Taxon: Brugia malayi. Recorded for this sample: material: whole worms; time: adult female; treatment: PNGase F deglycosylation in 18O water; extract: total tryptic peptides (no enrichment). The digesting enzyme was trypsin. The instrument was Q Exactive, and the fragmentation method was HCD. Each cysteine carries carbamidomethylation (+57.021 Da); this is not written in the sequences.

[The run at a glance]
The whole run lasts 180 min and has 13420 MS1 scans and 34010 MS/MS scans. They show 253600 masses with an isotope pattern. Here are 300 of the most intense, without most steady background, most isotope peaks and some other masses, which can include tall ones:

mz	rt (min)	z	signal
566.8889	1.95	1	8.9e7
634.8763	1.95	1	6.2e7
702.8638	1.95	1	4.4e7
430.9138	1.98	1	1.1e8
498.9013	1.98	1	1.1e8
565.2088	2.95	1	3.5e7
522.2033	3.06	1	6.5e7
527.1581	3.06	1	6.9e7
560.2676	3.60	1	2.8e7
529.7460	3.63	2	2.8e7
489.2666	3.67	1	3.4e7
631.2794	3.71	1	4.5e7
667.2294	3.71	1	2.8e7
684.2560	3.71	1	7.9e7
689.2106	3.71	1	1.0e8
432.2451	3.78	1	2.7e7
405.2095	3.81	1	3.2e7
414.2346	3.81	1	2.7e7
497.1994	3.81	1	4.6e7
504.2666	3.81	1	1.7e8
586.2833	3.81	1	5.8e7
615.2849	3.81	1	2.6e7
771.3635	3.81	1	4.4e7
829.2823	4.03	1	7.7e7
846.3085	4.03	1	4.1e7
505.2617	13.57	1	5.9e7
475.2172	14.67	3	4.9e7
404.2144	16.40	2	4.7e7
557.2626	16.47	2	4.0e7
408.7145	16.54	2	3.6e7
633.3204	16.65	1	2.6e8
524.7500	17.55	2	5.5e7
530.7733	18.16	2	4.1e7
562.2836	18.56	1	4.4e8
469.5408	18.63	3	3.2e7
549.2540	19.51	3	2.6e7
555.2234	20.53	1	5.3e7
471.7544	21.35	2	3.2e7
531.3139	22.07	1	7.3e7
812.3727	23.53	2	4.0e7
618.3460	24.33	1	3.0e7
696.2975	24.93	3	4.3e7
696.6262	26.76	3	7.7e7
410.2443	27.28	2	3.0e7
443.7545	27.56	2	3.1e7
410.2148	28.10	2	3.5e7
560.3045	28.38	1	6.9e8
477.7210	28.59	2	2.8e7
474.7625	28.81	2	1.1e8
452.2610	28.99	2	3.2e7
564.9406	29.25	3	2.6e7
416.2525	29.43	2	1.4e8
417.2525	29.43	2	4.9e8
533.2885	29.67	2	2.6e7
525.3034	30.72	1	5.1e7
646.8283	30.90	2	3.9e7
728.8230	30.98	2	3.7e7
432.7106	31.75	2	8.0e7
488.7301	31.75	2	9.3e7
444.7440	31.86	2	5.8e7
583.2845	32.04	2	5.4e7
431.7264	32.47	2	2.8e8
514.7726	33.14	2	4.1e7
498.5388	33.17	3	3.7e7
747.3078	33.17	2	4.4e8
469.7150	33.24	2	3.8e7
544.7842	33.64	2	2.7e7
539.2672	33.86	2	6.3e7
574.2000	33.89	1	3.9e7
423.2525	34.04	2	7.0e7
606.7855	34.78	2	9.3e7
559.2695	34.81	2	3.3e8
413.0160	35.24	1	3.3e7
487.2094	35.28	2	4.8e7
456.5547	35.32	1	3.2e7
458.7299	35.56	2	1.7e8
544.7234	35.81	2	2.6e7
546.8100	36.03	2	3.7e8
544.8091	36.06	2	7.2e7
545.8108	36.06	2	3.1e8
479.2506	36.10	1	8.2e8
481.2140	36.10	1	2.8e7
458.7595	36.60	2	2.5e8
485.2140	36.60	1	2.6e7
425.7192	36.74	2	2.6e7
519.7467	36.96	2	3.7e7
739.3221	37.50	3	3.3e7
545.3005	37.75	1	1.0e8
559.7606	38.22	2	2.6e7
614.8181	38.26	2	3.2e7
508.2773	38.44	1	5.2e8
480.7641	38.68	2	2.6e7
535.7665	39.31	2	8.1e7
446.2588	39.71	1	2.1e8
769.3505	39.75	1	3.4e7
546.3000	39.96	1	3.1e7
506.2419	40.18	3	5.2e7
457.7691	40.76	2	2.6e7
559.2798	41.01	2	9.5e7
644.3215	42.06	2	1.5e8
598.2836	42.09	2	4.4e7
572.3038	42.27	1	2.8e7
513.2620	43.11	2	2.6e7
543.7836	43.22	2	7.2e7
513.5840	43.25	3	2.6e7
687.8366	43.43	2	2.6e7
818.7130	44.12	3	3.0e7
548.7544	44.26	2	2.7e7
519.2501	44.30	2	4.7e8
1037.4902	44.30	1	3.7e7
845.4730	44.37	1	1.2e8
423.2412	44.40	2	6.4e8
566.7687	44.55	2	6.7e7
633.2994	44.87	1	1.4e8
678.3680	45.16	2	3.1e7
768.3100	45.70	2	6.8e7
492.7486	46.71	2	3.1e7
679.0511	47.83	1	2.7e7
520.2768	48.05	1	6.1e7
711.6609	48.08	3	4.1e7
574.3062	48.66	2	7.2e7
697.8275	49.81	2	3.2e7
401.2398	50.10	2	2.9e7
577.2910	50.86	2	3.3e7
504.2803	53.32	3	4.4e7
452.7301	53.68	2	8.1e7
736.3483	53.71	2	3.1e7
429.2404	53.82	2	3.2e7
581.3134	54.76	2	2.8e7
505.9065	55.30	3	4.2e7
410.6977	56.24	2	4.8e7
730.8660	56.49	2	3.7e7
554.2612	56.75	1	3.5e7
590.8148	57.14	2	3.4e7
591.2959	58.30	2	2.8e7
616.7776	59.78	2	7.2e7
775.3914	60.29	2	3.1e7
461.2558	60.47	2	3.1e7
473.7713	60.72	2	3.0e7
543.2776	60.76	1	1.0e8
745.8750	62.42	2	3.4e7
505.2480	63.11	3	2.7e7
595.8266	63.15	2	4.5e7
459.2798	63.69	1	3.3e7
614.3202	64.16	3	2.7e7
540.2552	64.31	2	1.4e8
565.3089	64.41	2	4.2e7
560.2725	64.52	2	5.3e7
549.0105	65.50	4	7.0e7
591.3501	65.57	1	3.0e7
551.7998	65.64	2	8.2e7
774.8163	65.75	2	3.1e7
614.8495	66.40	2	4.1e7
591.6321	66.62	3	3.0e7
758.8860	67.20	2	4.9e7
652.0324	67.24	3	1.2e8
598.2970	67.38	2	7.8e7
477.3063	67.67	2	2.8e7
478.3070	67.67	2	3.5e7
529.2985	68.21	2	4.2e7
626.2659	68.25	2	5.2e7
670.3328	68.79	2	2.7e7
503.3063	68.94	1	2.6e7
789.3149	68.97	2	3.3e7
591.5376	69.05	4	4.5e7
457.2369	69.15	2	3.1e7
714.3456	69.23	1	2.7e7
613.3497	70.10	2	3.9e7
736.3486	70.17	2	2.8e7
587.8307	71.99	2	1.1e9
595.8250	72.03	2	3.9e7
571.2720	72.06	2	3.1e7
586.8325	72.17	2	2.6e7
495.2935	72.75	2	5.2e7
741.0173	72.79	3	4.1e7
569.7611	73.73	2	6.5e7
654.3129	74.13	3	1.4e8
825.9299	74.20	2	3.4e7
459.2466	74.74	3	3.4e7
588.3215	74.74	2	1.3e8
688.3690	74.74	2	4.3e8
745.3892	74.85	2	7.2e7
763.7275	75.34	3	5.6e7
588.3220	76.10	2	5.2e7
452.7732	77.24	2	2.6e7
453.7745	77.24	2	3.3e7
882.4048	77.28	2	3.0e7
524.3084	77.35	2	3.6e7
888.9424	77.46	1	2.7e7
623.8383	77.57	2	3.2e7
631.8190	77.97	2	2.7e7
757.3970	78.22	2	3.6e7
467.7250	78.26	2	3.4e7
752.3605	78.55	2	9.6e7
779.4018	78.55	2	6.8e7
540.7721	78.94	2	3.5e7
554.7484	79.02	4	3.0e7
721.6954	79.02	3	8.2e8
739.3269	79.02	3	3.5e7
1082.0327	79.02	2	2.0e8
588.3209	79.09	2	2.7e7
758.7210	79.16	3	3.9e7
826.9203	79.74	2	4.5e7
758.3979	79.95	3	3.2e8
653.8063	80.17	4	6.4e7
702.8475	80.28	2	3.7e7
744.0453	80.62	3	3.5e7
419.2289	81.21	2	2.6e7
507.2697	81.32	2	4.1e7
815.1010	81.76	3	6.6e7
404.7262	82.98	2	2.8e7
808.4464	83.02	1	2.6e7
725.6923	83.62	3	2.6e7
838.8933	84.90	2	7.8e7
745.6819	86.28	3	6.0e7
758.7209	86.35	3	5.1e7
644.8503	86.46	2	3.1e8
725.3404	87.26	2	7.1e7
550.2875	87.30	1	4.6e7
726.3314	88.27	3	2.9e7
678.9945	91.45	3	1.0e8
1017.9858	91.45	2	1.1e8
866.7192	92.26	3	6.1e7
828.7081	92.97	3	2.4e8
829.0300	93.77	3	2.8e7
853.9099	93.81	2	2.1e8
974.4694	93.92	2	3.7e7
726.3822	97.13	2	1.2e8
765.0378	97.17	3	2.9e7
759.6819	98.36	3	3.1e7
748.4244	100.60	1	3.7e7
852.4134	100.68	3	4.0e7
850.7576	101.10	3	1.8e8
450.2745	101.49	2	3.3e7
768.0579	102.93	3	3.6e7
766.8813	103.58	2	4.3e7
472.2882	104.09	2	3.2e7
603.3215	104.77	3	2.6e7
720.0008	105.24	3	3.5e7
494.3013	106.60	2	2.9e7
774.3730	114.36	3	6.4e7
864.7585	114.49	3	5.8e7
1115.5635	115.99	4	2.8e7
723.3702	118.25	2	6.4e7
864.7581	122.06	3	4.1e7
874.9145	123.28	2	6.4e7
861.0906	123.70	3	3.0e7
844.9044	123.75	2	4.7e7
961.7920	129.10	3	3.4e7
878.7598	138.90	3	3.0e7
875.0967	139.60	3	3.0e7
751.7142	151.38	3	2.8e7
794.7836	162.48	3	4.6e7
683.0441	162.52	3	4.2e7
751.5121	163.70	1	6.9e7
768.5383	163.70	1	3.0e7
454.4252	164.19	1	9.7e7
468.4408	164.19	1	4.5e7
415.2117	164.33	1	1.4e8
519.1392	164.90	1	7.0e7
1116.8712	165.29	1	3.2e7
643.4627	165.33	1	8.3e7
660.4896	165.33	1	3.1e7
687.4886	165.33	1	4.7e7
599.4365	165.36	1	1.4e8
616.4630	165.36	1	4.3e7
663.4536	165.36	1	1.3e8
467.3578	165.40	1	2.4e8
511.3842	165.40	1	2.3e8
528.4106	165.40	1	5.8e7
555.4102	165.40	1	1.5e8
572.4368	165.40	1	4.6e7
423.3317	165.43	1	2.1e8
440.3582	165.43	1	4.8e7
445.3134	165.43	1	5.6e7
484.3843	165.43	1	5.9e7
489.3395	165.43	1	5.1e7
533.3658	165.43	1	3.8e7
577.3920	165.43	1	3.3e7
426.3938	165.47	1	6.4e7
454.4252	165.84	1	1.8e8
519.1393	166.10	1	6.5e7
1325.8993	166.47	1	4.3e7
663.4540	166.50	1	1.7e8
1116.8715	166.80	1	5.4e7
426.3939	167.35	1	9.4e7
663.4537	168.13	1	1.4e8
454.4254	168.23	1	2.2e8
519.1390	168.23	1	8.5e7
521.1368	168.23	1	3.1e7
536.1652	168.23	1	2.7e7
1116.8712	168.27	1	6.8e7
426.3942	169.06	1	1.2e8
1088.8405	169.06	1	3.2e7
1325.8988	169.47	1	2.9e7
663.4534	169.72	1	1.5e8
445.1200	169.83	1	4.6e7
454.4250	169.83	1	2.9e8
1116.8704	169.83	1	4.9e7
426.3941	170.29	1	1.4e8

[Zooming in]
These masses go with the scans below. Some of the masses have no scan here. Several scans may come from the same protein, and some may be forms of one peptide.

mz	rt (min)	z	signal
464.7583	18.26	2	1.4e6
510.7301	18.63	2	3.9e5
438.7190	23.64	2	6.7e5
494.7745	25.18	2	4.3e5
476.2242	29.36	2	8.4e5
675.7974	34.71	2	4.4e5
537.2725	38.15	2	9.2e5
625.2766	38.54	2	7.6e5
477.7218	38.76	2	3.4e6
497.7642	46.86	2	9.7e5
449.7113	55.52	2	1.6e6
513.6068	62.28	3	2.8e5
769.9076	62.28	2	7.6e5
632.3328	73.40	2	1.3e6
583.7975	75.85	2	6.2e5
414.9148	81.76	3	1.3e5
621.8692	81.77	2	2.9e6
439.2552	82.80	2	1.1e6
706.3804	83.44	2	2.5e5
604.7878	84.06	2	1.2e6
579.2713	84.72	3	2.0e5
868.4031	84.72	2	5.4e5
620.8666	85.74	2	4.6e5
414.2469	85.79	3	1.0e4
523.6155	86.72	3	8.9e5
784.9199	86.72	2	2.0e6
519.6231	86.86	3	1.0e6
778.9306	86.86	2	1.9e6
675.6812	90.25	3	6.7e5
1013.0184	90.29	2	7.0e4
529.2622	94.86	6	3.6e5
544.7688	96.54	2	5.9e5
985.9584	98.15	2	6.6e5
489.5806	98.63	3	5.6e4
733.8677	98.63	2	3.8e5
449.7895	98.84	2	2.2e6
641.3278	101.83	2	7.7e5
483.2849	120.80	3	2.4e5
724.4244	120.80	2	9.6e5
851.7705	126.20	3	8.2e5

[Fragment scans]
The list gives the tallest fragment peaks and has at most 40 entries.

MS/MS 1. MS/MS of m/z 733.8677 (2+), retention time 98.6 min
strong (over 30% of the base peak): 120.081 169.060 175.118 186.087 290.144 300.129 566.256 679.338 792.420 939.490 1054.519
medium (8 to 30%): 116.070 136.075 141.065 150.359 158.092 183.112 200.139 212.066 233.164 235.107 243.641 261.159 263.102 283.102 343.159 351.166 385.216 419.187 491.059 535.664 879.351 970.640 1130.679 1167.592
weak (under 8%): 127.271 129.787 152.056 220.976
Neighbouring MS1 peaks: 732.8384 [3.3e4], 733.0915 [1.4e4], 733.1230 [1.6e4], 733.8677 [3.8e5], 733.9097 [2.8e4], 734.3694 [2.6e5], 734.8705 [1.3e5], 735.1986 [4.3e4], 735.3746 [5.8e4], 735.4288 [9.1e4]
Top hit: ANNLDFIIFEDR - 99%
From: Uridine 5'-monophosphate synthase (bma-umps-1, A0A0J9Y162)
Ions assigned: y8 (1054.519); b2 (186.087); y7 (939.490); Imm-F (120.081); y4 (566.256); y1 (175.118); y5 (679.338); b3 (300.129); y6 (792.420); y2 (290.144); b2-17 (169.060); int(FI-28) (233.164); int(DF) (263.102); y3 (419.187); int(DF-28) (235.107); b3-17 (283.102); a2 (158.092); int(NLD) (343.159); int(FI) (261.159); y9 (1167.592)

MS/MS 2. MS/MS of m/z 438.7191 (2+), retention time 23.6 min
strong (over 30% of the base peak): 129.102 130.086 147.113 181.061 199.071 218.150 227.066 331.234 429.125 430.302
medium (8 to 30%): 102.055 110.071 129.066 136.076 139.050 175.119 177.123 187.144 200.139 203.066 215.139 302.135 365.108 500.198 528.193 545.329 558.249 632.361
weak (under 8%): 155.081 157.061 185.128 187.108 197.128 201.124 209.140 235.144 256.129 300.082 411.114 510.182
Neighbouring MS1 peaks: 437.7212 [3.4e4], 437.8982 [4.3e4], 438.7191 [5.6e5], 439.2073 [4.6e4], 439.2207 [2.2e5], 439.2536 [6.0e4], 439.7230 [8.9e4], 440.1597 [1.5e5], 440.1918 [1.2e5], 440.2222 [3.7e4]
Top hit: EDSDVIAK - 99%
From: Bm4907 (Bm4907, A0A0K0JGP2)
Ions assigned: y2 (218.150); y1 (147.113); y3 (331.234); y1-18 (129.102); b4-18 (429.125); b2-18 (227.066); y1-17 (130.086); y4 (430.302); y6 (632.361); b5-18 (528.193); y5 (545.329); int(SDV) (302.135); a1 (102.055); int(DS) (203.066); y2-18 (200.139); y2-17 (201.124); int(IA) (185.128)

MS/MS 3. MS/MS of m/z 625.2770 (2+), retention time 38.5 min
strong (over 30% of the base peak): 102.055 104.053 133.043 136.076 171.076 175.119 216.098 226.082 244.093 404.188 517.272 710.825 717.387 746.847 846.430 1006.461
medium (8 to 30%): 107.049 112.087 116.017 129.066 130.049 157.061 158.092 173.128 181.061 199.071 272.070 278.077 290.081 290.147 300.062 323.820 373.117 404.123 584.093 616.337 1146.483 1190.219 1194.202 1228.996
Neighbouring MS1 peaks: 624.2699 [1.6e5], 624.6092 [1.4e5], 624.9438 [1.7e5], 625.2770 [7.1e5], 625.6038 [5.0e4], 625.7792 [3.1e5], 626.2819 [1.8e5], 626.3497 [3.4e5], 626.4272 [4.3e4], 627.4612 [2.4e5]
Top hit: NECETVLNDR - 99%
From: Bm4713 (Bm4713, A0A0I9N9C8)
Ions assigned: y8 (1006.461); y1 (175.119); y6 (717.387); y4 (517.272); a2 (216.098); b2 (244.093); Imm-C(cam) (133.043); Imm-E (102.055); y7 (846.430); b2-18 (226.082); y3 (404.188); y1-17 (158.092); y2 (290.147); int(EC) (290.081); b3 (404.123); Imm-R-17 (112.087); y5 (616.337); int(EC-18) (272.070)

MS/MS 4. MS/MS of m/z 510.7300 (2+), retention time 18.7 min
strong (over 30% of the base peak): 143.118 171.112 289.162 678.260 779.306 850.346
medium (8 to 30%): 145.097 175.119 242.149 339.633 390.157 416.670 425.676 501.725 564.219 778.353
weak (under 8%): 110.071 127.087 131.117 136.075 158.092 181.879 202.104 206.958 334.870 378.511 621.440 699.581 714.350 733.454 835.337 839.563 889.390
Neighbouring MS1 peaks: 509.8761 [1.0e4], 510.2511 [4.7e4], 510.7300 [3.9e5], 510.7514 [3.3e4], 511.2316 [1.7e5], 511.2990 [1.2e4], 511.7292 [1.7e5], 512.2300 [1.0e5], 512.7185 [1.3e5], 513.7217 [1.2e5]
Top hit: GIATNCDGGR - 99%
From: Bm4233, isoform a (bma-scl-11.3, A0A0J9Y762)
Ions assigned: a2 (143.118); y8 (850.346); b2 (171.112); y3 (289.162); y6 (678.260); y7 (779.306); y1 (175.119); b3 (242.149); precursor-18^2 (501.725); y8^2 (425.676); y8-18^2 (416.670); y5 (564.219); y7^2 (390.157); y6^2 (339.633); y1-17 (158.092)

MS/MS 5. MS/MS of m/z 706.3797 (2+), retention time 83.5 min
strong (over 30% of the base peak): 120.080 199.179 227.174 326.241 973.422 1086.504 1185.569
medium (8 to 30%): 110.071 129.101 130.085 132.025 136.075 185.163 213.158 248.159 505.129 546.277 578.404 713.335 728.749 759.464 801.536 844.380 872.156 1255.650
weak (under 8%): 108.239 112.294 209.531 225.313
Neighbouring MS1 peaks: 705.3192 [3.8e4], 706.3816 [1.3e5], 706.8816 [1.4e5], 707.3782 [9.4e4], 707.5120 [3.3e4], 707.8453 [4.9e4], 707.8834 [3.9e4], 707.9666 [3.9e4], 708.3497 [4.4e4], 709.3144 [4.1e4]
Top hit: LLVIEMSSGSFTK - 99%
From: Uridine 5'-monophosphate synthase (bma-umps-1, A0A0J9Y162)
Ions assigned: a2 (199.179); b2 (227.174); y10 (1086.504); y11 (1185.569); y9 (973.422); b3 (326.241); Imm-F (120.080); int(LV-28) (185.163); y1-18 (129.101); int(LV) (213.158); y8 (844.380); y7 (713.335); y2 (248.159); y1-17 (130.085)

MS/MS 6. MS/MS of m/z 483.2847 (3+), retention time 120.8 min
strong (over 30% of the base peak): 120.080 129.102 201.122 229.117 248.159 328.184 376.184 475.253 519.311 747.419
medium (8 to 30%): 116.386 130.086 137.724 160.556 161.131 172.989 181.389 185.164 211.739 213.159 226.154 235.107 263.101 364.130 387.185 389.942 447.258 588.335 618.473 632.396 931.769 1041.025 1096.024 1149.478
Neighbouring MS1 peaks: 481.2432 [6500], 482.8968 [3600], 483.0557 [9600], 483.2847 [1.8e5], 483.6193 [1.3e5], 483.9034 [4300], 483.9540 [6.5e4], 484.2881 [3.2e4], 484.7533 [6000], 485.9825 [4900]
Top hit: VLDFLIDIGTITK - 99%
From: Uridine 5'-monophosphate synthase (bma-umps-1, A0A0J9Y162)
Ions assigned: b3 (328.184); y5 (519.311); int(LDF) (376.184); y7 (747.419); int(LD-28) (201.122); Imm-F (120.080); y2 (248.159); b4 (475.253); int(LD) (229.117); y1-18 (129.102); a2 (185.164); b5 (588.335); y6 (632.396); int(DF) (263.101); b2 (213.159); int(DF-28) (235.107); y1-17 (130.086); int(DIGT) (387.185); a4 (447.258)

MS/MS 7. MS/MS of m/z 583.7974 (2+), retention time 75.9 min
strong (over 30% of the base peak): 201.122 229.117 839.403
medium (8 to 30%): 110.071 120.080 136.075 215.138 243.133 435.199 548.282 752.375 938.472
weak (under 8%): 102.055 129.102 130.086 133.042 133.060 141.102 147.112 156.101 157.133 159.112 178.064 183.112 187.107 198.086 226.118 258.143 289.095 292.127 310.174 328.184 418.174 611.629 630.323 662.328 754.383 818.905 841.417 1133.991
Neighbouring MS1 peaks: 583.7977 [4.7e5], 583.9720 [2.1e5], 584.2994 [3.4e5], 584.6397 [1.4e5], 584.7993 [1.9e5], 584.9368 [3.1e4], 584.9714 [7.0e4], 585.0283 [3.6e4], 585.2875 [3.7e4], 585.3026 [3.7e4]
Top hit: DIVSGFICQK - 99%
From: Uridine 5'-monophosphate synthase (bma-umps-1, A0A0J9Y162)
Ions assigned: a2 (201.122); y7 (839.403); b2 (229.117); Imm-F (120.080); y8 (938.472); y3 (435.199); y6 (752.375); y4 (548.282); int(VS) (187.107); int(SGF) (292.127); y2-17 (258.143); y1 (147.112); int(CQ) (289.095); y1-18 (129.102); y3-17 (418.174); Imm-C(cam) (133.042); b3-18 (310.174); y1-17 (130.086); b3 (328.184); int(VS-28) (159.112)

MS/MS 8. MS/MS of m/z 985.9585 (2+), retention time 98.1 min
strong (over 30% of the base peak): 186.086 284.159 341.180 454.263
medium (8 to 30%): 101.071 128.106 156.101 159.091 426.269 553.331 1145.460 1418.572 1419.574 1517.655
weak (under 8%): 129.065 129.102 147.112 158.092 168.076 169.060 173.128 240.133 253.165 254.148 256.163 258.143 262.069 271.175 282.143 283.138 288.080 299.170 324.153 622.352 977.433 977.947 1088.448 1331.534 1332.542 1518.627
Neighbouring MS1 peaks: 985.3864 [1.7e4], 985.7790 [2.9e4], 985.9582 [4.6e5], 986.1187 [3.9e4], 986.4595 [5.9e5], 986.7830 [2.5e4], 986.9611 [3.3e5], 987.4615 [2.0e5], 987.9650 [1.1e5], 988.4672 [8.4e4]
Top hit: no peptide assigned

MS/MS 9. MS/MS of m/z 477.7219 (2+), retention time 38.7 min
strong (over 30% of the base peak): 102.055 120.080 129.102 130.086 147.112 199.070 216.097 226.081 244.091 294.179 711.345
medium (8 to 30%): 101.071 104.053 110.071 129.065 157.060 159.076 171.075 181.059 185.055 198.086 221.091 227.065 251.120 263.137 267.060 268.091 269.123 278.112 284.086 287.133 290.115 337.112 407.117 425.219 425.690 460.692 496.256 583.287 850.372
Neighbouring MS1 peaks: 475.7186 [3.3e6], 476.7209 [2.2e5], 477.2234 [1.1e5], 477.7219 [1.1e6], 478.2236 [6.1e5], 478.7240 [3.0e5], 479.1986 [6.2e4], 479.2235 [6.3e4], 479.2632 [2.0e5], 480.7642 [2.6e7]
Top hit: NEGASAMFK - 99%
From: ADP/ATP translocase (Bm6046, A0A0H5S8N9)
Ions assigned: y7 (711.345); a2 (216.097); b2 (244.091); y1-18 (129.102); y2 (294.179); Imm-F (120.080); y1 (147.112); Imm-E (102.055); y1-17 (130.086); b2-18 (226.081); y5 (583.287); Imm-M (104.053); y4 (496.256); y3 (425.219); b2-17 (227.065); int(GA) (129.065); int(GASA) (287.133); b3-17 (284.086); int(GA-28) (101.071); int(SAM) (290.115); int(AS) (159.076)

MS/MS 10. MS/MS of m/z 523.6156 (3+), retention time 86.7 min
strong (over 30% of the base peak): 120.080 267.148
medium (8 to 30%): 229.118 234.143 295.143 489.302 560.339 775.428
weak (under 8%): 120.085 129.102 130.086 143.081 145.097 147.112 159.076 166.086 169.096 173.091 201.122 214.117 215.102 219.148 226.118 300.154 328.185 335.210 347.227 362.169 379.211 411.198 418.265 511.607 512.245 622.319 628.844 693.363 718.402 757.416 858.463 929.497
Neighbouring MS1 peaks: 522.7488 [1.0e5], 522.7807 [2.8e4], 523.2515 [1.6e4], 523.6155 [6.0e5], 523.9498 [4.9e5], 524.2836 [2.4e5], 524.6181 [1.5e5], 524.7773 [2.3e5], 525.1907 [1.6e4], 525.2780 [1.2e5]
Top hit: FFVDLATGGTAAAISK - 99%
From: ADP/ATP translocase (Bm6046, A0A0H5S8N9)
Ions assigned: Imm-F (120.080); a2 (267.148); b2 (295.143); y2 (234.143); y6 (560.339); y9 (775.428); int(DL) (229.118); y5 (489.302); y4-17^2 (201.122); y1-18 (129.102); int(FVD) (362.169); y11-18 (929.497); int(VDL) (328.185); y9-18 (757.416); int(DLA) (300.154); y4 (418.265); y1 (147.112); b5 (622.319); y8 (718.402); y3 (347.227); y1-17 (130.086); y14-18^2 (628.844); int(AAA) (214.117); int(TG) (159.076); y10-18 (858.463); y9-18^2 (379.211); int(AT) (173.091); int(VD) (215.102); int(AT-28) (145.097); int(AA) (143.081); b6 (693.363)

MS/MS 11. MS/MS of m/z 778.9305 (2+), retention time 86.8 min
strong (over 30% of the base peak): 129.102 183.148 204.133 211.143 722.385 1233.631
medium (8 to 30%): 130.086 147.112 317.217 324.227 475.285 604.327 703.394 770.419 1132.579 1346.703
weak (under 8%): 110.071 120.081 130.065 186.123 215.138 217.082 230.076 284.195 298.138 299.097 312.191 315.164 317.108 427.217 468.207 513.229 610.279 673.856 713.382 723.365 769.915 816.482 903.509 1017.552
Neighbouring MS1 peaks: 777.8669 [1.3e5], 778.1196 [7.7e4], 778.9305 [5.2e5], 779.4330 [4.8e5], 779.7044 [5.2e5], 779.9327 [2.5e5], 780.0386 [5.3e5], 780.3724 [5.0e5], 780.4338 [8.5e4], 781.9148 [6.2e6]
Top hit: IPITDNSIVESALGK - 99%
From: Large ribosomal subunit protein uL30 (bma-rpl-7, A0A0I9N3I6)
Ions assigned: a2 (183.148); y14^2 (722.385); b2 (211.143); y2 (204.133); y1-18 (129.102); y12 (1233.631); y1 (147.112); y3 (317.217); y5 (475.285); precursor-17^2 (770.419); y6 (604.327); y13 (1346.703); y7 (703.394); y1-17 (130.086); b3 (324.227); y11 (1132.579); int(TD) (217.082); y9 (903.509); y14-18^2 (713.382); int(PIT) (312.191); b7-18 (723.365); y2-18 (186.123); y10 (1017.552); y8 (816.482); y13^2 (673.856); int(IT) (215.138); int(NSI) (315.164); int(DNS) (317.108); precursor-18^2 (769.915); int(DNS-18) (299.097); int(PITD) (427.217); int(DN) (230.076)

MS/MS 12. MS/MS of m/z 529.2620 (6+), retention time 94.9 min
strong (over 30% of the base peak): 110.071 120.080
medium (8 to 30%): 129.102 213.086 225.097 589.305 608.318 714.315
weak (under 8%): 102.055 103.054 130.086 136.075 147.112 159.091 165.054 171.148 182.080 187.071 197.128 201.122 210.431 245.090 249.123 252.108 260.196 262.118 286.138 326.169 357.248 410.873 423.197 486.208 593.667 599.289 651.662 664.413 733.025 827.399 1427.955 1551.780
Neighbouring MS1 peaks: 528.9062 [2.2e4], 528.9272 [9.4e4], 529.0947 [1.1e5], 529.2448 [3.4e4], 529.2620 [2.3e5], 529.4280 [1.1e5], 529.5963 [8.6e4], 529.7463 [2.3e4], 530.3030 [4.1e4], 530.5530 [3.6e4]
Top hit: SHFGGLDIFNEEGWNHIAEVHN[Deamidated]GHLPLK via the M+2 peak - 80%; or something else - 20%
From: Nicotinamide phosphoribosyltransferase (bma-nprt-1, A0A0J9XYZ8), if the peptide is right
Ions assigned: Imm-F (120.080); Imm-H (110.071); b2 (225.097); y11^2 (608.318); b7 (714.315); y15^3 (589.305); y1-18 (129.102); Imm-W (159.091); int(FN) (262.118); b8 (827.399); y1 (147.112); Imm-E (102.055); int(EG) (187.071); int(N[Deamidated]GHL) (423.197); y3 (357.248); y2 (260.196); b5 (486.208); y6 (664.413); y1-17 (130.086); b6 (599.289); int(NH) (252.108); int(GLD) (286.138)

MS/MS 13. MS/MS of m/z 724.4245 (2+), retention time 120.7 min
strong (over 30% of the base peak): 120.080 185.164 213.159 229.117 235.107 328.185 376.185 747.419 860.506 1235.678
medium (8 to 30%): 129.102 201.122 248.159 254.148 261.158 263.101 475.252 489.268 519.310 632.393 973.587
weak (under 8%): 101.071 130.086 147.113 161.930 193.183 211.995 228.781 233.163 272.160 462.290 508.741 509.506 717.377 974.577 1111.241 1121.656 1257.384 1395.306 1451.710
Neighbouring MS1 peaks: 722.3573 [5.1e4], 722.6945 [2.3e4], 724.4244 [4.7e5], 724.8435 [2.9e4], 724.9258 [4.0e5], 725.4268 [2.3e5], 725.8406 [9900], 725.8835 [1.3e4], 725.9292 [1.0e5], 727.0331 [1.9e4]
The same neutral mass as scan 6, in a different charge state and at about the same time. Recurring here: scan 6's b2, b3, b4, y2, y5, y6 and y7.
Top hit: VLDFLIDIGTITK - 99%
From: Uridine 5'-monophosphate synthase (bma-umps-1, A0A0J9Y162)
Ions assigned: a2 (185.164); b2 (213.159); y11 (1235.678); b3 (328.185); y8 (860.506); int(LDF) (376.185); Imm-F (120.080); int(DF-28) (235.107); y7 (747.419); int(LD) (229.117); y9 (973.587); y2 (248.159); y5 (519.310); int(LDFL) (489.268); b4 (475.252); y6 (632.393); int(LD-28) (201.122); int(DF) (263.101); int(FL) (261.158); y1-18 (129.102); int(IGT-18) (254.148); y1-17 (130.086); int(FL-28) (233.163); y4 (462.290); y1 (147.113); int(IGT) (272.160)

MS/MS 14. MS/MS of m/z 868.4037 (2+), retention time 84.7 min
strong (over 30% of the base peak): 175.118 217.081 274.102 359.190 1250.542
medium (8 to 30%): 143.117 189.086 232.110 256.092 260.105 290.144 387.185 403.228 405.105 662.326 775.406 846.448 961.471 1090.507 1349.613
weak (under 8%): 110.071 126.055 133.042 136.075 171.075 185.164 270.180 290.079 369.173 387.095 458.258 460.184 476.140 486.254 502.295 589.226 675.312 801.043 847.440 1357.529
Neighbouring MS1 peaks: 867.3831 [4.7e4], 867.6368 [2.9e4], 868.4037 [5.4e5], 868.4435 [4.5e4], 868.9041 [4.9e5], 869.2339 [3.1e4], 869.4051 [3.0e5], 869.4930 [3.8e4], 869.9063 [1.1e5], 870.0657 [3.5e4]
Top hit: SEGLVCEDAICVLDR - 99%
From: Uridine 5'-monophosphate synthase (bma-umps-1, A0A0J9Y162)
Ions assigned: b3 (274.102); y10 (1250.542); b2 (217.081); y1 (175.118); a4 (359.190); y11 (1349.613); y8 (961.471); y7 (846.448); y5 (662.326); a2 (189.086); b4 (387.185); int(CED) (405.105); y6 (775.406); y9 (1090.507); y3 (403.228); int(VC-28) (232.110); int(VC) (260.105); b3-18 (256.092); y2 (290.144); y4 (502.295); a5 (458.258); b4-18 (369.173); Imm-C(cam) (133.042); b5 (486.254); int(GLV) (270.180); int(DAIC) (460.184); int(CED-18) (387.095); int(CE) (290.079); y11^2 (675.312); int(CEDA) (476.140)

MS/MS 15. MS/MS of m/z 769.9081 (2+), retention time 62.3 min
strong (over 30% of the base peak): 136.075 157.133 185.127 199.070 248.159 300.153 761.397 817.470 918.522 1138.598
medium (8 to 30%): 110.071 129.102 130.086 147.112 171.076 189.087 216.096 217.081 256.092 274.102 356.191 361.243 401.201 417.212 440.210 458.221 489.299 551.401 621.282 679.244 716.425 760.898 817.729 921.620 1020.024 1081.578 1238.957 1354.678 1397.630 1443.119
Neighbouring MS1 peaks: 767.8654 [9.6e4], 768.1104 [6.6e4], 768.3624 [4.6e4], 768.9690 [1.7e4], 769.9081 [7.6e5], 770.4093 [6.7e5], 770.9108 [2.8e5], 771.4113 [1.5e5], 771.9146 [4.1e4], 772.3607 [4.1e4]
Top hit: LADTGYTTNLQLTK - 99%
From: Uridine 5'-monophosphate synthase (bma-umps-1, A0A0J9Y162)
Ions assigned: Imm-Y (136.075); y8 (918.522); a2 (157.133); b2 (185.127); y2 (248.159); y10 (1138.598); b3 (300.153); y7 (817.470); precursor-17^2 (761.397); int(DT-18) (199.070); y1 (147.112); precursor-18^2 (760.898); int(DT) (217.081); y3 (361.243); y12 (1354.678); int(DTG) (274.102); y1-17 (130.086); y1-18 (129.102); y6 (716.425); int(DTG-18) (256.092); y4 (489.299); b6 (621.282); y9 (1081.578); int(TN) (216.096); b5 (458.221); int(NLQ) (356.191); b4 (401.201); int(DT-28) (189.087); b5-18 (440.210)

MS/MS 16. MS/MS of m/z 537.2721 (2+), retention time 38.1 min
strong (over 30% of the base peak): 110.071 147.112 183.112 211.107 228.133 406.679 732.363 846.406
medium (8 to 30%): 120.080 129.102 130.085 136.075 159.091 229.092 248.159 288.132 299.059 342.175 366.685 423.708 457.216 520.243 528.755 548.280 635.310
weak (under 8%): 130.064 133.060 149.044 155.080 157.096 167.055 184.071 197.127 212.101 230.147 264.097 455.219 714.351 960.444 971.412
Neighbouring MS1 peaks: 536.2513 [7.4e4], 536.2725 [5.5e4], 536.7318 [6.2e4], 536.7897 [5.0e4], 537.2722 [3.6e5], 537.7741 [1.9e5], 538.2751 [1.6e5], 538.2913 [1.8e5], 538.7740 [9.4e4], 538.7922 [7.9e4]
Top hit: LNNPSGGWTK - 99%
From: Large ribosomal subunit protein uL30 (bma-rpl-7, A0A0I9N3I6)
Ions assigned: y7 (732.363); b2 (228.133); y8 (846.406); y1 (147.112); b2-17 (211.107); y1-18 (129.102); Imm-W (159.091); y6 (635.310); b3 (342.175); y1-17 (130.085); int(WT) (288.132); y2 (248.159); y7^2 (366.685); y5 (548.280); y8^2 (423.708); int(NN) (229.092); precursor-17^2 (528.755); y9 (960.444); int(NP) (212.101); y7-18 (714.351); y2-18 (230.147)

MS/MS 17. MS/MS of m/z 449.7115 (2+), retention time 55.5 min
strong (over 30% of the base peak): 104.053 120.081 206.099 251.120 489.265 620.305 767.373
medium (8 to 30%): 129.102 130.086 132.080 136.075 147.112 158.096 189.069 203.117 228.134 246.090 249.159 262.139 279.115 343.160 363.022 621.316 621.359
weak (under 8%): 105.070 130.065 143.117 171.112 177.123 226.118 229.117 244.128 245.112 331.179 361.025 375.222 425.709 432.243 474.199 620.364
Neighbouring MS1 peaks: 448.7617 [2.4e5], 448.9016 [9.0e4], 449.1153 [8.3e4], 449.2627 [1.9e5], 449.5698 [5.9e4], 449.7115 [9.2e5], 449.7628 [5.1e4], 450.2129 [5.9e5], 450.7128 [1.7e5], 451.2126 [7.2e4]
Top hit: MFMGGLDK - 99%
From: ADP/ATP translocase (Bm6046, A0A0H5S8N9)
Ions assigned: a2 (251.120); Imm-M (104.053); y6 (620.305); Imm-F (120.081); y7 (767.373); y5 (489.265); y2 (262.139); b2 (279.115); int(MGG) (246.090); y1-18 (129.102); y1 (147.112); y1-17 (130.086); int(MG) (189.069); int(GGL) (228.134); int(GGLD) (343.160); int(GL-28) (143.117); y4 (432.243); y2-18 (244.128); y3 (375.222); y2-17 (245.112); int(GL) (171.112); int(LD) (229.117)

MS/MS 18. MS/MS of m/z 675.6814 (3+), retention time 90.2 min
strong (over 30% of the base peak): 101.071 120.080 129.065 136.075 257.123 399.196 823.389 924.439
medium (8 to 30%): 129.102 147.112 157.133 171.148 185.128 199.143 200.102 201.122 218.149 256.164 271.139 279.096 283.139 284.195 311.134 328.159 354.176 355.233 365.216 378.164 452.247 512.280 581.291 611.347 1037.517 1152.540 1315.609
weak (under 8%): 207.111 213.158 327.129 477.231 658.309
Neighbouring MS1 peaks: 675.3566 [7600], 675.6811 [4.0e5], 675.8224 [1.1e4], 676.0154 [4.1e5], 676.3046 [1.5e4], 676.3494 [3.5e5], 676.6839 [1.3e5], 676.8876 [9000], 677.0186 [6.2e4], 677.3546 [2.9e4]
Top hit: GAQAAIVVYDITNQESFAK - 99%
From: small monomeric GTPase (bma-rab-5.2, A0A0H5BRY3)
Ions assigned: a2 (101.071); Imm-Y (136.075); y8 (924.439); Imm-F (120.080); b2 (129.065); b5 (399.196); b3 (257.123); y7 (823.389); y1 (147.112); b7 (611.347); y2 (218.149); y1-18 (129.102); b6 (512.280); int(VV-28) (171.148); y2-17 (201.122); int(AI) (185.128); y10 (1152.540); int(AQ) (200.102); y4 (452.247); b4 (328.159); int(AAI) (256.164); b4-17 (311.134); int(VYD) (378.164); int(AI-28) (157.133); int(VV) (199.143); int(YD) (279.096); int(AIV) (284.195); int(AQA) (271.139); y11 (1315.609); y3 (365.216); int(AAIV) (355.233); y5 (581.291); y9 (1037.517); int(IV) (213.158); y11^2 (658.309); int(VVYD) (477.231)

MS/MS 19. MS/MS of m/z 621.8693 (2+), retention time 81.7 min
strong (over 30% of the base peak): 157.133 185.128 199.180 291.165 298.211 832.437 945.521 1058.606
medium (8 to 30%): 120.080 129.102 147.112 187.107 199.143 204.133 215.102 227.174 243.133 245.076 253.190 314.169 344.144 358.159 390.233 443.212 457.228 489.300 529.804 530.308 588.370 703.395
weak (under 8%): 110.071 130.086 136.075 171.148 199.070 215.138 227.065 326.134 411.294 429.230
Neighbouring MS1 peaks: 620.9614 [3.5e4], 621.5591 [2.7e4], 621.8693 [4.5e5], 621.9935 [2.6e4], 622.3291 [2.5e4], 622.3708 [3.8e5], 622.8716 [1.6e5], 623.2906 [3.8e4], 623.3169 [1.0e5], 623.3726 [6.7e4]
Top hit: ALIIEDVVVSGK - 99%
From: Uridine 5'-monophosphate synthase (bma-umps-1, A0A0J9Y162)
Ions assigned: a2 (157.133); b2 (185.128); y8 (832.437); y9 (945.521); int(LI-28) (199.180); b3 (298.211); y3 (291.165); y10 (1058.606); int(EDV) (344.144); y4 (390.233); int(IED) (358.159); y7 (703.395); int(LI) (227.174); y1-18 (129.102); y2 (204.133); int(ED) (245.076); int(EDVV) (443.212); int(IEDV) (457.228); y5 (489.300); int(DV) (215.102); y2-17 (187.107); int(IE) (243.133); y10^2+i (530.308); y1 (147.112); int(DVV) (314.169); y10^2 (529.804); y6 (588.370); int(VV) (199.143); y1-17 (130.086); int(ED-18) (227.065); int(VV-28) (171.148); b4 (411.294); int(IE-28) (215.138); int(EDV-18) (326.134)

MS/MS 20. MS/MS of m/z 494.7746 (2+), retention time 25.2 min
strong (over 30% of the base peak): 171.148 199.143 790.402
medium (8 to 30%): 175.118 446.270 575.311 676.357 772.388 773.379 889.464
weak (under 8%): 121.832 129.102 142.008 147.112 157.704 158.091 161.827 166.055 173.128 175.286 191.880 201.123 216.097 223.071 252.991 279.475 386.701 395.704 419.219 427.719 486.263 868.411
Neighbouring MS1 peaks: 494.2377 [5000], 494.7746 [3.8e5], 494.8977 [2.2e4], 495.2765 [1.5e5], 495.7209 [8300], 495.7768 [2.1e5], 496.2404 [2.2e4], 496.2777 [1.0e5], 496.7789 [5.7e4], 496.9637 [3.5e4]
Top hit: VVNTEATVR - 99%
From: Nicotinamide phosphoribosyltransferase (bma-nprt-1, A0A0J9XYZ8)
Ions assigned: y7 (790.402); a2 (171.148); b2 (199.143); y4 (446.270); y6 (676.357); y5 (575.311); y1 (175.118); y7-17 (773.379); y8 (889.464); y7-18 (772.388); int(NT) (216.097); y7-18^2 (386.701); y1-17 (158.091); precursor-17^2 (486.263); int(TV) (201.123); y7^2 (395.704); int(TV-28) (173.128)

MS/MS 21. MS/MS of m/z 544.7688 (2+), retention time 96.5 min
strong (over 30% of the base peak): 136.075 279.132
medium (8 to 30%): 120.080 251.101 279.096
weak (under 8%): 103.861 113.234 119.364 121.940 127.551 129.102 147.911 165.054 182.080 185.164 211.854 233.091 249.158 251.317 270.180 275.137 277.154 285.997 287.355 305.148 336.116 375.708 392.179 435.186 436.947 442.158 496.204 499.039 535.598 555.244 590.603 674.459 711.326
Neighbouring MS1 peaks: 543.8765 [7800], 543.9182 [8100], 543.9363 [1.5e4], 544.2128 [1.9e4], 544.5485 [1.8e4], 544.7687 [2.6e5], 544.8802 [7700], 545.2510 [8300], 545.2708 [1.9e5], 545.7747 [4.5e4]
Top hit: YDYIVGVPY - 99%
From: Uridine 5'-monophosphate synthase (bma-umps-1, A0A0J9Y162)
Ions assigned: y2 (279.132); Imm-Y (136.075); b2 (279.096); a2 (251.101); b3 (442.158); int(YI-28) (249.158); y1 (182.080); int(IVG) (270.180); b6 (711.326); int(DYI) (392.179); b4 (555.244); int(YI) (277.154)

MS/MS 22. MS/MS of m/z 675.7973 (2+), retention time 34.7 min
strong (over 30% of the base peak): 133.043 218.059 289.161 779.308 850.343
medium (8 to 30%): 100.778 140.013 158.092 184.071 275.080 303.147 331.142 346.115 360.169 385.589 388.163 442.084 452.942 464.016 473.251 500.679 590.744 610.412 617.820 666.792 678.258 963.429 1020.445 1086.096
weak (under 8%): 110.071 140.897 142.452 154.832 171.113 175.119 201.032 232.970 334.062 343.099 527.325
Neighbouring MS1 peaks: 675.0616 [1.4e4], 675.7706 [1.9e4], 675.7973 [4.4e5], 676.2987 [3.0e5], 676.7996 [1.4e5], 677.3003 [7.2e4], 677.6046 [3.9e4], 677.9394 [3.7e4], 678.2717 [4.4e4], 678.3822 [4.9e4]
Compared with scan 4, the neutral mass is about 330.13 Da heavier. Shared peaks include that scan's y1, y3, y6, y7 and y8. Moved by the same mass, divided by the ion's charge: that scan's y8^2 to 590.744 (y11^2 here).
Top hit: IGCGIATNCDGGR - 99%
From: Bm4233, isoform a (bma-scl-11.3, A0A0J9Y762)
Ions assigned: y8 (850.343); y3 (289.161); y7 (779.308); Imm-C(cam) (133.043); int(GC) (218.059); y10 (1020.445); b3 (331.142); y6 (678.258); b4 (388.163); precursor-18^2 (666.792); y9 (963.429); int(NC) (275.080); y1-17 (158.092); a3 (303.147); a4 (360.169); y11^2 (590.744); b2 (171.113); y1 (175.119)

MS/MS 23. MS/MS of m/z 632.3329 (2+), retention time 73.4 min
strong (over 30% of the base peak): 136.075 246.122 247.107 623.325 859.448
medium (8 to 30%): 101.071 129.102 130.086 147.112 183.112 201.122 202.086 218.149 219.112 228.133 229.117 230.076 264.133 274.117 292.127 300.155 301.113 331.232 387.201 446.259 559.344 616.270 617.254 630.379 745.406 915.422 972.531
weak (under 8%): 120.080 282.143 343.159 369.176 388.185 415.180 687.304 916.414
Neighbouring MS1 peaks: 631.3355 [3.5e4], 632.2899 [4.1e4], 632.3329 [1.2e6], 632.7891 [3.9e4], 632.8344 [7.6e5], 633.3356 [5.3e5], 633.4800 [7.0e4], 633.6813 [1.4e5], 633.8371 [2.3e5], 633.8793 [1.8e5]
Top hit: QYLNDALDLAK - 99%
From: Uridine 5'-monophosphate synthase (bma-umps-1, A0A0J9Y162)
Ions assigned: precursor-18^2 (623.325); Imm-Y (136.075); y8 (859.448); y1 (147.112); a2 (264.133); y1-18 (129.102); y2 (218.149); b2-18 (274.117); y1-17 (130.086); y9 (972.531); y3 (331.232); b5-18 (616.270); y6 (630.379); int(ND) (230.076); y7 (745.406); y5 (559.344); b2 (292.127); b8-18 (915.422); int(NDA) (301.113); y4 (446.259); int(DAL) (300.155); int(LD) (229.117); y2-17 (201.122); int(LN) (228.133); b5-17 (617.254); b3-18 (387.201); a1 (101.071); b3-17 (388.185); b6-18 (687.304); int(LND) (343.159); int(DALD) (415.180)

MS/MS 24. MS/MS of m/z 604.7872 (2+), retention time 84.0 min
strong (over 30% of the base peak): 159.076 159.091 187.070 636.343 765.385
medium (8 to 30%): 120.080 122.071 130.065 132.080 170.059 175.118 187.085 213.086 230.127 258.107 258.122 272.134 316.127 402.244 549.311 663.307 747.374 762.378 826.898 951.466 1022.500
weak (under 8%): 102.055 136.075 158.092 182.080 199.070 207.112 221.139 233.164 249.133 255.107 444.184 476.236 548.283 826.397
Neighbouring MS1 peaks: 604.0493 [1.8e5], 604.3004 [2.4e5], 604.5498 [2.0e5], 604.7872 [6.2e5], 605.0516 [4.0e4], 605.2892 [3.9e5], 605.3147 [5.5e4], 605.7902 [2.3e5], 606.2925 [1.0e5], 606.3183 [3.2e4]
Top hit: DAAWESFINR - 99%
From: Uridine 5'-monophosphate synthase (bma-umps-1, A0A0J9Y162)
Ions assigned: Imm-W (159.091); b2 (187.070); y6 (765.385); a2 (159.076); y5 (636.343); b3 (258.107); y7 (951.466); Imm-F (120.080); y1 (175.118); int(AW) (258.122); y2-17 (272.134); y8 (1022.500); int(AW-28) (230.127); y3 (402.244); y4 (549.311); y6-18 (747.374); int(WE) (316.127); y1-17 (158.092); b4 (444.184); y7^2 (476.236); Imm-E (102.055)

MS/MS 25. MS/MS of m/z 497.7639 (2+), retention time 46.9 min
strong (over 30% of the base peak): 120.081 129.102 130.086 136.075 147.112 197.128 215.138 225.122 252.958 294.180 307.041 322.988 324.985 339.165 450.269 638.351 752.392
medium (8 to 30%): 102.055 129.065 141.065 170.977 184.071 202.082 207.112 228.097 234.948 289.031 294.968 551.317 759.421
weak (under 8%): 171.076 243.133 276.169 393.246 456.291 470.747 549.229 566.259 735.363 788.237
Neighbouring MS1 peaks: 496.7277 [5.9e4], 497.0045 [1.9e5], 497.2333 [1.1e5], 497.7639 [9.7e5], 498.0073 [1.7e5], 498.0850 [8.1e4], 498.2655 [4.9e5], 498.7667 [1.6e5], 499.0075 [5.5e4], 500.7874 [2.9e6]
Top hit: ELNSTGVFK - 99%
From: Uridine 5'-monophosphate synthase (bma-umps-1, A0A0J9Y162)
Ions assigned: a2 (215.138); y2 (294.180); y1-18 (129.102); y1 (147.112); y7 (752.392); Imm-F (120.081); y4 (450.269); y6 (638.351); b3-18 (339.165); y1-17 (130.086); b2-18 (225.122); y5 (551.317); int(NS) (202.082); int(NS-18) (184.071); a1 (102.055); y7-17 (735.363); b2 (243.133); y2-18 (276.169); y3 (393.246)

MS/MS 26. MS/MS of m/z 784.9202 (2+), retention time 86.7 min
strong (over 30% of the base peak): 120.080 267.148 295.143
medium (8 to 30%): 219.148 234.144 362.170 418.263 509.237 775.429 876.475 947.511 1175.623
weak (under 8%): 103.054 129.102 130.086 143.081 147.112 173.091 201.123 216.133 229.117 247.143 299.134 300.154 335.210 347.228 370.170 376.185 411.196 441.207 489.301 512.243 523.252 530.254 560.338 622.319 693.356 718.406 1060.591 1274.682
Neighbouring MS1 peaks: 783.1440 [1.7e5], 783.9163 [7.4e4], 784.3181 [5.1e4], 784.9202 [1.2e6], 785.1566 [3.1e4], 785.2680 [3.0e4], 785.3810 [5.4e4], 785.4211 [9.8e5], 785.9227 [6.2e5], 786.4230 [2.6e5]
The same neutral mass as scan 10, at another charge and at about the same time. The peaks in common include that scan's y1, y2, y3, y4, y5, y6, y8 and y9.
Top hit: FFVDLATGGTAAAISK - 99%
From: ADP/ATP translocase (Bm6046, A0A0H5S8N9)
Ions assigned: Imm-F (120.080); a2 (267.148); b2 (295.143); y10 (876.475); y2 (234.144); y9 (775.429); y11 (947.511); b4 (509.237); y13 (1175.623); int(FV-28) (219.148); y4 (418.263); int(FVD) (362.170); y8 (718.406); y3 (347.228); int(DL) (229.117); int(DLA) (300.154); y1-18 (129.102); int(IS) (201.123); y1 (147.112); y14 (1274.682); y2-18 (216.133); y12 (1060.591); b6 (693.356); b5 (622.319); int(AA) (143.081); int(FV) (247.143); int(AT) (173.091); y6 (560.338); y1-17 (130.086); y5 (489.301)

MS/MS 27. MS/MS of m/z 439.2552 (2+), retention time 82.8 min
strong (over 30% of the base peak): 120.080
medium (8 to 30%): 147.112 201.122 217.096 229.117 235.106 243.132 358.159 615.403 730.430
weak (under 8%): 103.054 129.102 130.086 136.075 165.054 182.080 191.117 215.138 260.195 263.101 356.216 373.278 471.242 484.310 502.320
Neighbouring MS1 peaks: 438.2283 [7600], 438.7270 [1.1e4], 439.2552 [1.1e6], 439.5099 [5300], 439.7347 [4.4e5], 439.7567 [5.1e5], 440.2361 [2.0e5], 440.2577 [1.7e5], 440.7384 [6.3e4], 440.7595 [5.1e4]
Top hit: FDIELLK - 99%
From: peptidylprolyl isomerase (FKBP13, O96335)
Ions assigned: Imm-F (120.080); int(DI-28) (201.122); y5 (615.403); y6 (730.430); int(IE) (243.132); y1 (147.112); int(DI) (229.117); int(DIE) (358.159); a2 (235.106); y2 (260.195); y1-18 (129.102); b2 (263.101); y1-17 (130.086); y4 (502.320); int(IEL) (356.216); y3 (373.278); int(IE-28) (215.138); int(DIEL) (471.242); y4-18 (484.310)

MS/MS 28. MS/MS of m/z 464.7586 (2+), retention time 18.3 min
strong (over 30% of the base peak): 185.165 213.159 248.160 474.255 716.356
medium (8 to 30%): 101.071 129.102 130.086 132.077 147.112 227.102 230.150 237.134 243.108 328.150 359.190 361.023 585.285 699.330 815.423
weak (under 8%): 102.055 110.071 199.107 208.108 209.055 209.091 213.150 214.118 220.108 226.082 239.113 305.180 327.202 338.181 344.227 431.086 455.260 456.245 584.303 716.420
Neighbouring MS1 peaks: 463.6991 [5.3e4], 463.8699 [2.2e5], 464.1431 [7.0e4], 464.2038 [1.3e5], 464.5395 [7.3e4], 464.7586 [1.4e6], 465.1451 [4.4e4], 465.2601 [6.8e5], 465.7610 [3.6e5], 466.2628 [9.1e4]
Top hit: IVNQPETK - 99%
From: Uridine 5'-monophosphate synthase (bma-umps-1, A0A0J9Y162)
Ions assigned: a2 (185.165); y6 (716.356); y4 (474.255); y2 (248.160); b2 (213.159); y7 (815.423); y1-18 (129.102); y1 (147.112); int(PE) (227.102); int(NQ) (243.108); int(PET) (328.150); y6-17 (699.330); y2-18 (230.150); y5-17 (585.285); y3-18 (359.190); Imm-Q (101.071); y1-17 (130.086); int(PE-28) (199.107); Imm-E (102.055); precursor-17^2 (456.245); int(VN) (214.118); b3 (327.202); y5-18 (584.303); int(PE-18) (209.091); b4 (455.260)

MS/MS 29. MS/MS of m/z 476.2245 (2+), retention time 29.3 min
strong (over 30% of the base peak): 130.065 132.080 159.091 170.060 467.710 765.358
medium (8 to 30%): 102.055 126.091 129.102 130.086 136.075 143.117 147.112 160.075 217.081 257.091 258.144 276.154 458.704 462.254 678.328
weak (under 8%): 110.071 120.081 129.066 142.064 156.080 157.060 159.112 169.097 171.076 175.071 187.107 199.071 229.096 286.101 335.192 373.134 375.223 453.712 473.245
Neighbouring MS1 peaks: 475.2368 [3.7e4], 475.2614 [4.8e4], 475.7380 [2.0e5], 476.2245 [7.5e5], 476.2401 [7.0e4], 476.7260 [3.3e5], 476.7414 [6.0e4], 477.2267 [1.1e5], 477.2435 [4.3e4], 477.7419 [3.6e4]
Top hit: WSSESVEK - 99%
From: Bm4233, isoform a (bma-scl-11.3, A0A0J9Y762)
Ions assigned: Imm-W (159.091); precursor-17^2 (467.710); y7 (765.358); y6 (678.328); y1-18 (129.102); y1 (147.112); y2-18 (258.144); Imm-E (102.055); y4 (462.254); y1-17 (130.086); y2 (276.154); int(SE) (217.081); int(SE-18) (199.071); int(SS-18) (157.060); int(SS) (175.071); y3 (375.223); int(SV-28) (159.112); int(SV-18) (169.097); int(SV) (187.107)

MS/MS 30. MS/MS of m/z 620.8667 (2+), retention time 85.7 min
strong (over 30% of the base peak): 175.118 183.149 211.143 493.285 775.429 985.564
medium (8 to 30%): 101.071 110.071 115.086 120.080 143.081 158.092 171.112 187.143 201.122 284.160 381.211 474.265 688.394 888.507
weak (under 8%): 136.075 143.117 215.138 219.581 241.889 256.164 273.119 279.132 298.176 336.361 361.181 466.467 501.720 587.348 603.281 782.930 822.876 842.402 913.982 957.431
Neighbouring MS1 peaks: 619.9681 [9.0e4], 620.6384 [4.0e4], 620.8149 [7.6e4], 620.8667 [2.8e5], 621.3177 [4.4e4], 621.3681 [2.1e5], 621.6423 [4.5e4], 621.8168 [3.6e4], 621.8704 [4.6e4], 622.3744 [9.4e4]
Top hit: AALPLSTIIADR - 99%
From: Uridine 5'-monophosphate synthase (bma-umps-1, A0A0J9Y162)
Ions assigned: y9^2 (493.285); y9 (985.564); int(LP-28) (183.149); y1 (175.118); int(LP) (211.143); y7 (775.429); int(TI-28) (187.143); a2 (115.086); y6 (688.394); y8 (888.507); y4 (474.265); b2 (143.081); int(LS) (201.122); y1-17 (158.092); b3 (256.164); int(TI) (215.138); int(PLS) (298.176); y3 (361.181); y2-17 (273.119); y5 (587.348)

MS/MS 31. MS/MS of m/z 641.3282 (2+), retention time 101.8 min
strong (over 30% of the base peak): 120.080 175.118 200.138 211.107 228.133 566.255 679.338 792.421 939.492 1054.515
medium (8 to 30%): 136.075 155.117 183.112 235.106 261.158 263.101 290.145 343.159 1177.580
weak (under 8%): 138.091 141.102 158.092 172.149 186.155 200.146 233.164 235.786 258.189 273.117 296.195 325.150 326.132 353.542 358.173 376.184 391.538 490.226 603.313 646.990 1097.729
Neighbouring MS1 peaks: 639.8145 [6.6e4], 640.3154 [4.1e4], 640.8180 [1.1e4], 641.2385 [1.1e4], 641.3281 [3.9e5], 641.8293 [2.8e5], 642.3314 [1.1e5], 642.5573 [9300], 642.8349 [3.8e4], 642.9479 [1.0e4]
Compared with scan 1, this peptide measures about 185.08 Da lighter. Shared peaks include scan 1's y1, y2, y4, y5, y6, y7 and y8.
Top hit: NLDFIIFEDR - 99%
From: Uridine 5'-monophosphate synthase (bma-umps-1, A0A0J9Y162)
Ions assigned: a2 (200.138); b2 (228.133); y8 (1054.515); y5 (679.338); y7 (939.492); y1 (175.118); Imm-F (120.080); y4 (566.255); y6 (792.421); b2-17 (211.107); b3 (343.159); y2 (290.145); int(DF) (263.101); int(FI) (261.158); int(DF-28) (235.106); y2-17 (273.117); b3-17 (326.132); int(LDF) (376.184); b5 (603.313); int(FI-28) (233.164); b4 (490.226); y1-17 (158.092); b3-18 (325.150)

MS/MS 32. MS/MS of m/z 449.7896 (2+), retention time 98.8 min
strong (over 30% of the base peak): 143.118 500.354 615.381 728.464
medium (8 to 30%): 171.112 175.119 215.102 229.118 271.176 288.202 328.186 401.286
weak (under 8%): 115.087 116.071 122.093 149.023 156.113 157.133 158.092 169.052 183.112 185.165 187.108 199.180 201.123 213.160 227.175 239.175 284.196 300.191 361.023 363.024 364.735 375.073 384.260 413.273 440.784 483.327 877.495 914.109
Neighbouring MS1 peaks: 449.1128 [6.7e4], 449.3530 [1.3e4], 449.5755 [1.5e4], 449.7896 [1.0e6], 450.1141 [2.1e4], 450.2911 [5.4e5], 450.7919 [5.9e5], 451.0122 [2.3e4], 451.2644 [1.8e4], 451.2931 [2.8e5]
Top hit: GILDVLIR - 99%
From: ADP/ATP translocase (Bm6046, A0A0H5S8N9)
Ions assigned: a2 (143.118); y6 (728.464); y5 (615.381); y4 (500.354); b2 (171.112); y1 (175.119); y3 (401.286); int(LDV) (328.186); int(LD) (229.118); y2 (288.202); int(DV) (215.102); y2-17 (271.176); int(IL-28) (199.180); int(DV-28) (187.108); y6^2 (364.735); y1-17 (158.092); int(LD-28) (201.123); int(VL-28) (185.165); b3 (284.196); int(IL) (227.175); int(VL) (213.160); precursor-18^2 (440.784); y3-17 (384.260); y4-17 (483.327)

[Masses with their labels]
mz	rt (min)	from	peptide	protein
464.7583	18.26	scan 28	IVNQPETK	bma-umps-1
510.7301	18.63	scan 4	GIATNCDGGR	bma-scl-11.3
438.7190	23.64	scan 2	EDSDVIAK	Bm4907 (A0A0K0JGP2)
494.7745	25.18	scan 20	VVNTEATVR	bma-nprt-1
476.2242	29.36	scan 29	WSSESVEK	bma-scl-11.3
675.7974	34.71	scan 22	IGCGIATNCDGGR	bma-scl-11.3
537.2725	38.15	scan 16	LNNPSGGWTK	bma-rpl-7
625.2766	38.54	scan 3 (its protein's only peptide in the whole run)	NECETVLNDR	Bm4713 (A0A0I9N9C8) (rests on one peptide)
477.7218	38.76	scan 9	NEGASAMFK	ADP/ATP translocase (A0A0H5S8N9)
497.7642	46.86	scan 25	ELNSTGVFK	bma-umps-1
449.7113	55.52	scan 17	MFMGGLDK	ADP/ATP translocase (A0A0H5S8N9)
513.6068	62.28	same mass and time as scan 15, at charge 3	LADTGYTTNLQLTK	bma-umps-1
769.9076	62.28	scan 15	LADTGYTTNLQLTK	bma-umps-1
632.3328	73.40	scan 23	QYLNDALDLAK	bma-umps-1
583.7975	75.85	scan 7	DIVSGFICQK	bma-umps-1
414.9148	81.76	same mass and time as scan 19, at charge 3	ALIIEDVVVSGK	bma-umps-1
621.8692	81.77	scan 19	ALIIEDVVVSGK	bma-umps-1
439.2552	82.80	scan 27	FDIELLK	FKBP13
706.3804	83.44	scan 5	LLVIEMSSGSFTK	bma-umps-1
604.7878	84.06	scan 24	DAAWESFINR	bma-umps-1
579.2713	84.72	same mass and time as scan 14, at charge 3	SEGLVCEDAICVLDR	bma-umps-1
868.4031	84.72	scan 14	SEGLVCEDAICVLDR	bma-umps-1
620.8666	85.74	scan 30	AALPLSTIIADR	bma-umps-1
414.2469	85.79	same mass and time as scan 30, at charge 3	AALPLSTIIADR	bma-umps-1
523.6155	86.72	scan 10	FFVDLATGGTAAAISK	ADP/ATP translocase (A0A0H5S8N9)
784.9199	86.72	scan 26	FFVDLATGGTAAAISK	ADP/ATP translocase (A0A0H5S8N9)
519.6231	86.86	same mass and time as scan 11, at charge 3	IPITDNSIVESALGK	bma-rpl-7
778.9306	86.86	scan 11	IPITDNSIVESALGK	bma-rpl-7
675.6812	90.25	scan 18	GAQAAIVVYDITNQESFAK	bma-rab-5.2
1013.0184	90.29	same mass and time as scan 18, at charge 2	GAQAAIVVYDITNQESFAK	bma-rab-5.2
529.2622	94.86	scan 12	SHFGGLDIFNEEGWNHIAEVHN[Deamidated]GHLPLK via the M+2 peak (uncertain)	bma-nprt-1, if the peptide is right
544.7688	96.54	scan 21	YDYIVGVPY	bma-umps-1
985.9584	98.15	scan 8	unassigned	-
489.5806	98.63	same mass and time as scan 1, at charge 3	ANNLDFIIFEDR	bma-umps-1
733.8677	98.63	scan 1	ANNLDFIIFEDR	bma-umps-1
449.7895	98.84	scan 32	GILDVLIR	ADP/ATP translocase (A0A0H5S8N9)
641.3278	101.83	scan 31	NLDFIIFEDR	bma-umps-1
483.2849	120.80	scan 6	VLDFLIDIGTITK	bma-umps-1
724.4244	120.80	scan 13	VLDFLIDIGTITK	bma-umps-1
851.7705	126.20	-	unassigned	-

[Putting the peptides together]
- Scans 1, 5, 6, 7, 13, 14, 15, 19, 21, 23, 24, 25, 28, 30 and 31: 14 peptides of Uridine 5'-monophosphate synthase (bma-umps-1, A0A0J9Y162). These scans cover residues 16-24, 70-90, 121-132, 143-157, 181-193, 295-306, 308-321, 350-357, 362-374, 377-387, 391-400 and 464-473 of its 477 residues.
- Scans 4, 22 and 29: 3 peptides of Bm4233, isoform a (bma-scl-11.3, A0A0J9Y762). These scans cover residues 104-111 and 163-175 of its 221 residues.
- Scans 9, 10, 17, 26 and 32: 4 peptides of ADP/ATP translocase (Bm6046, A0A0H5S8N9). These scans cover residues 23-38, 68-75, 113-120 and 276-284 of its 310 residues.
- Scans 11 and 16: 2 peptides of Large ribosomal subunit protein uL30 (bma-rpl-7, A0A0I9N3I6). These scans cover residues 168-182 and 214-223 of its 249 residues.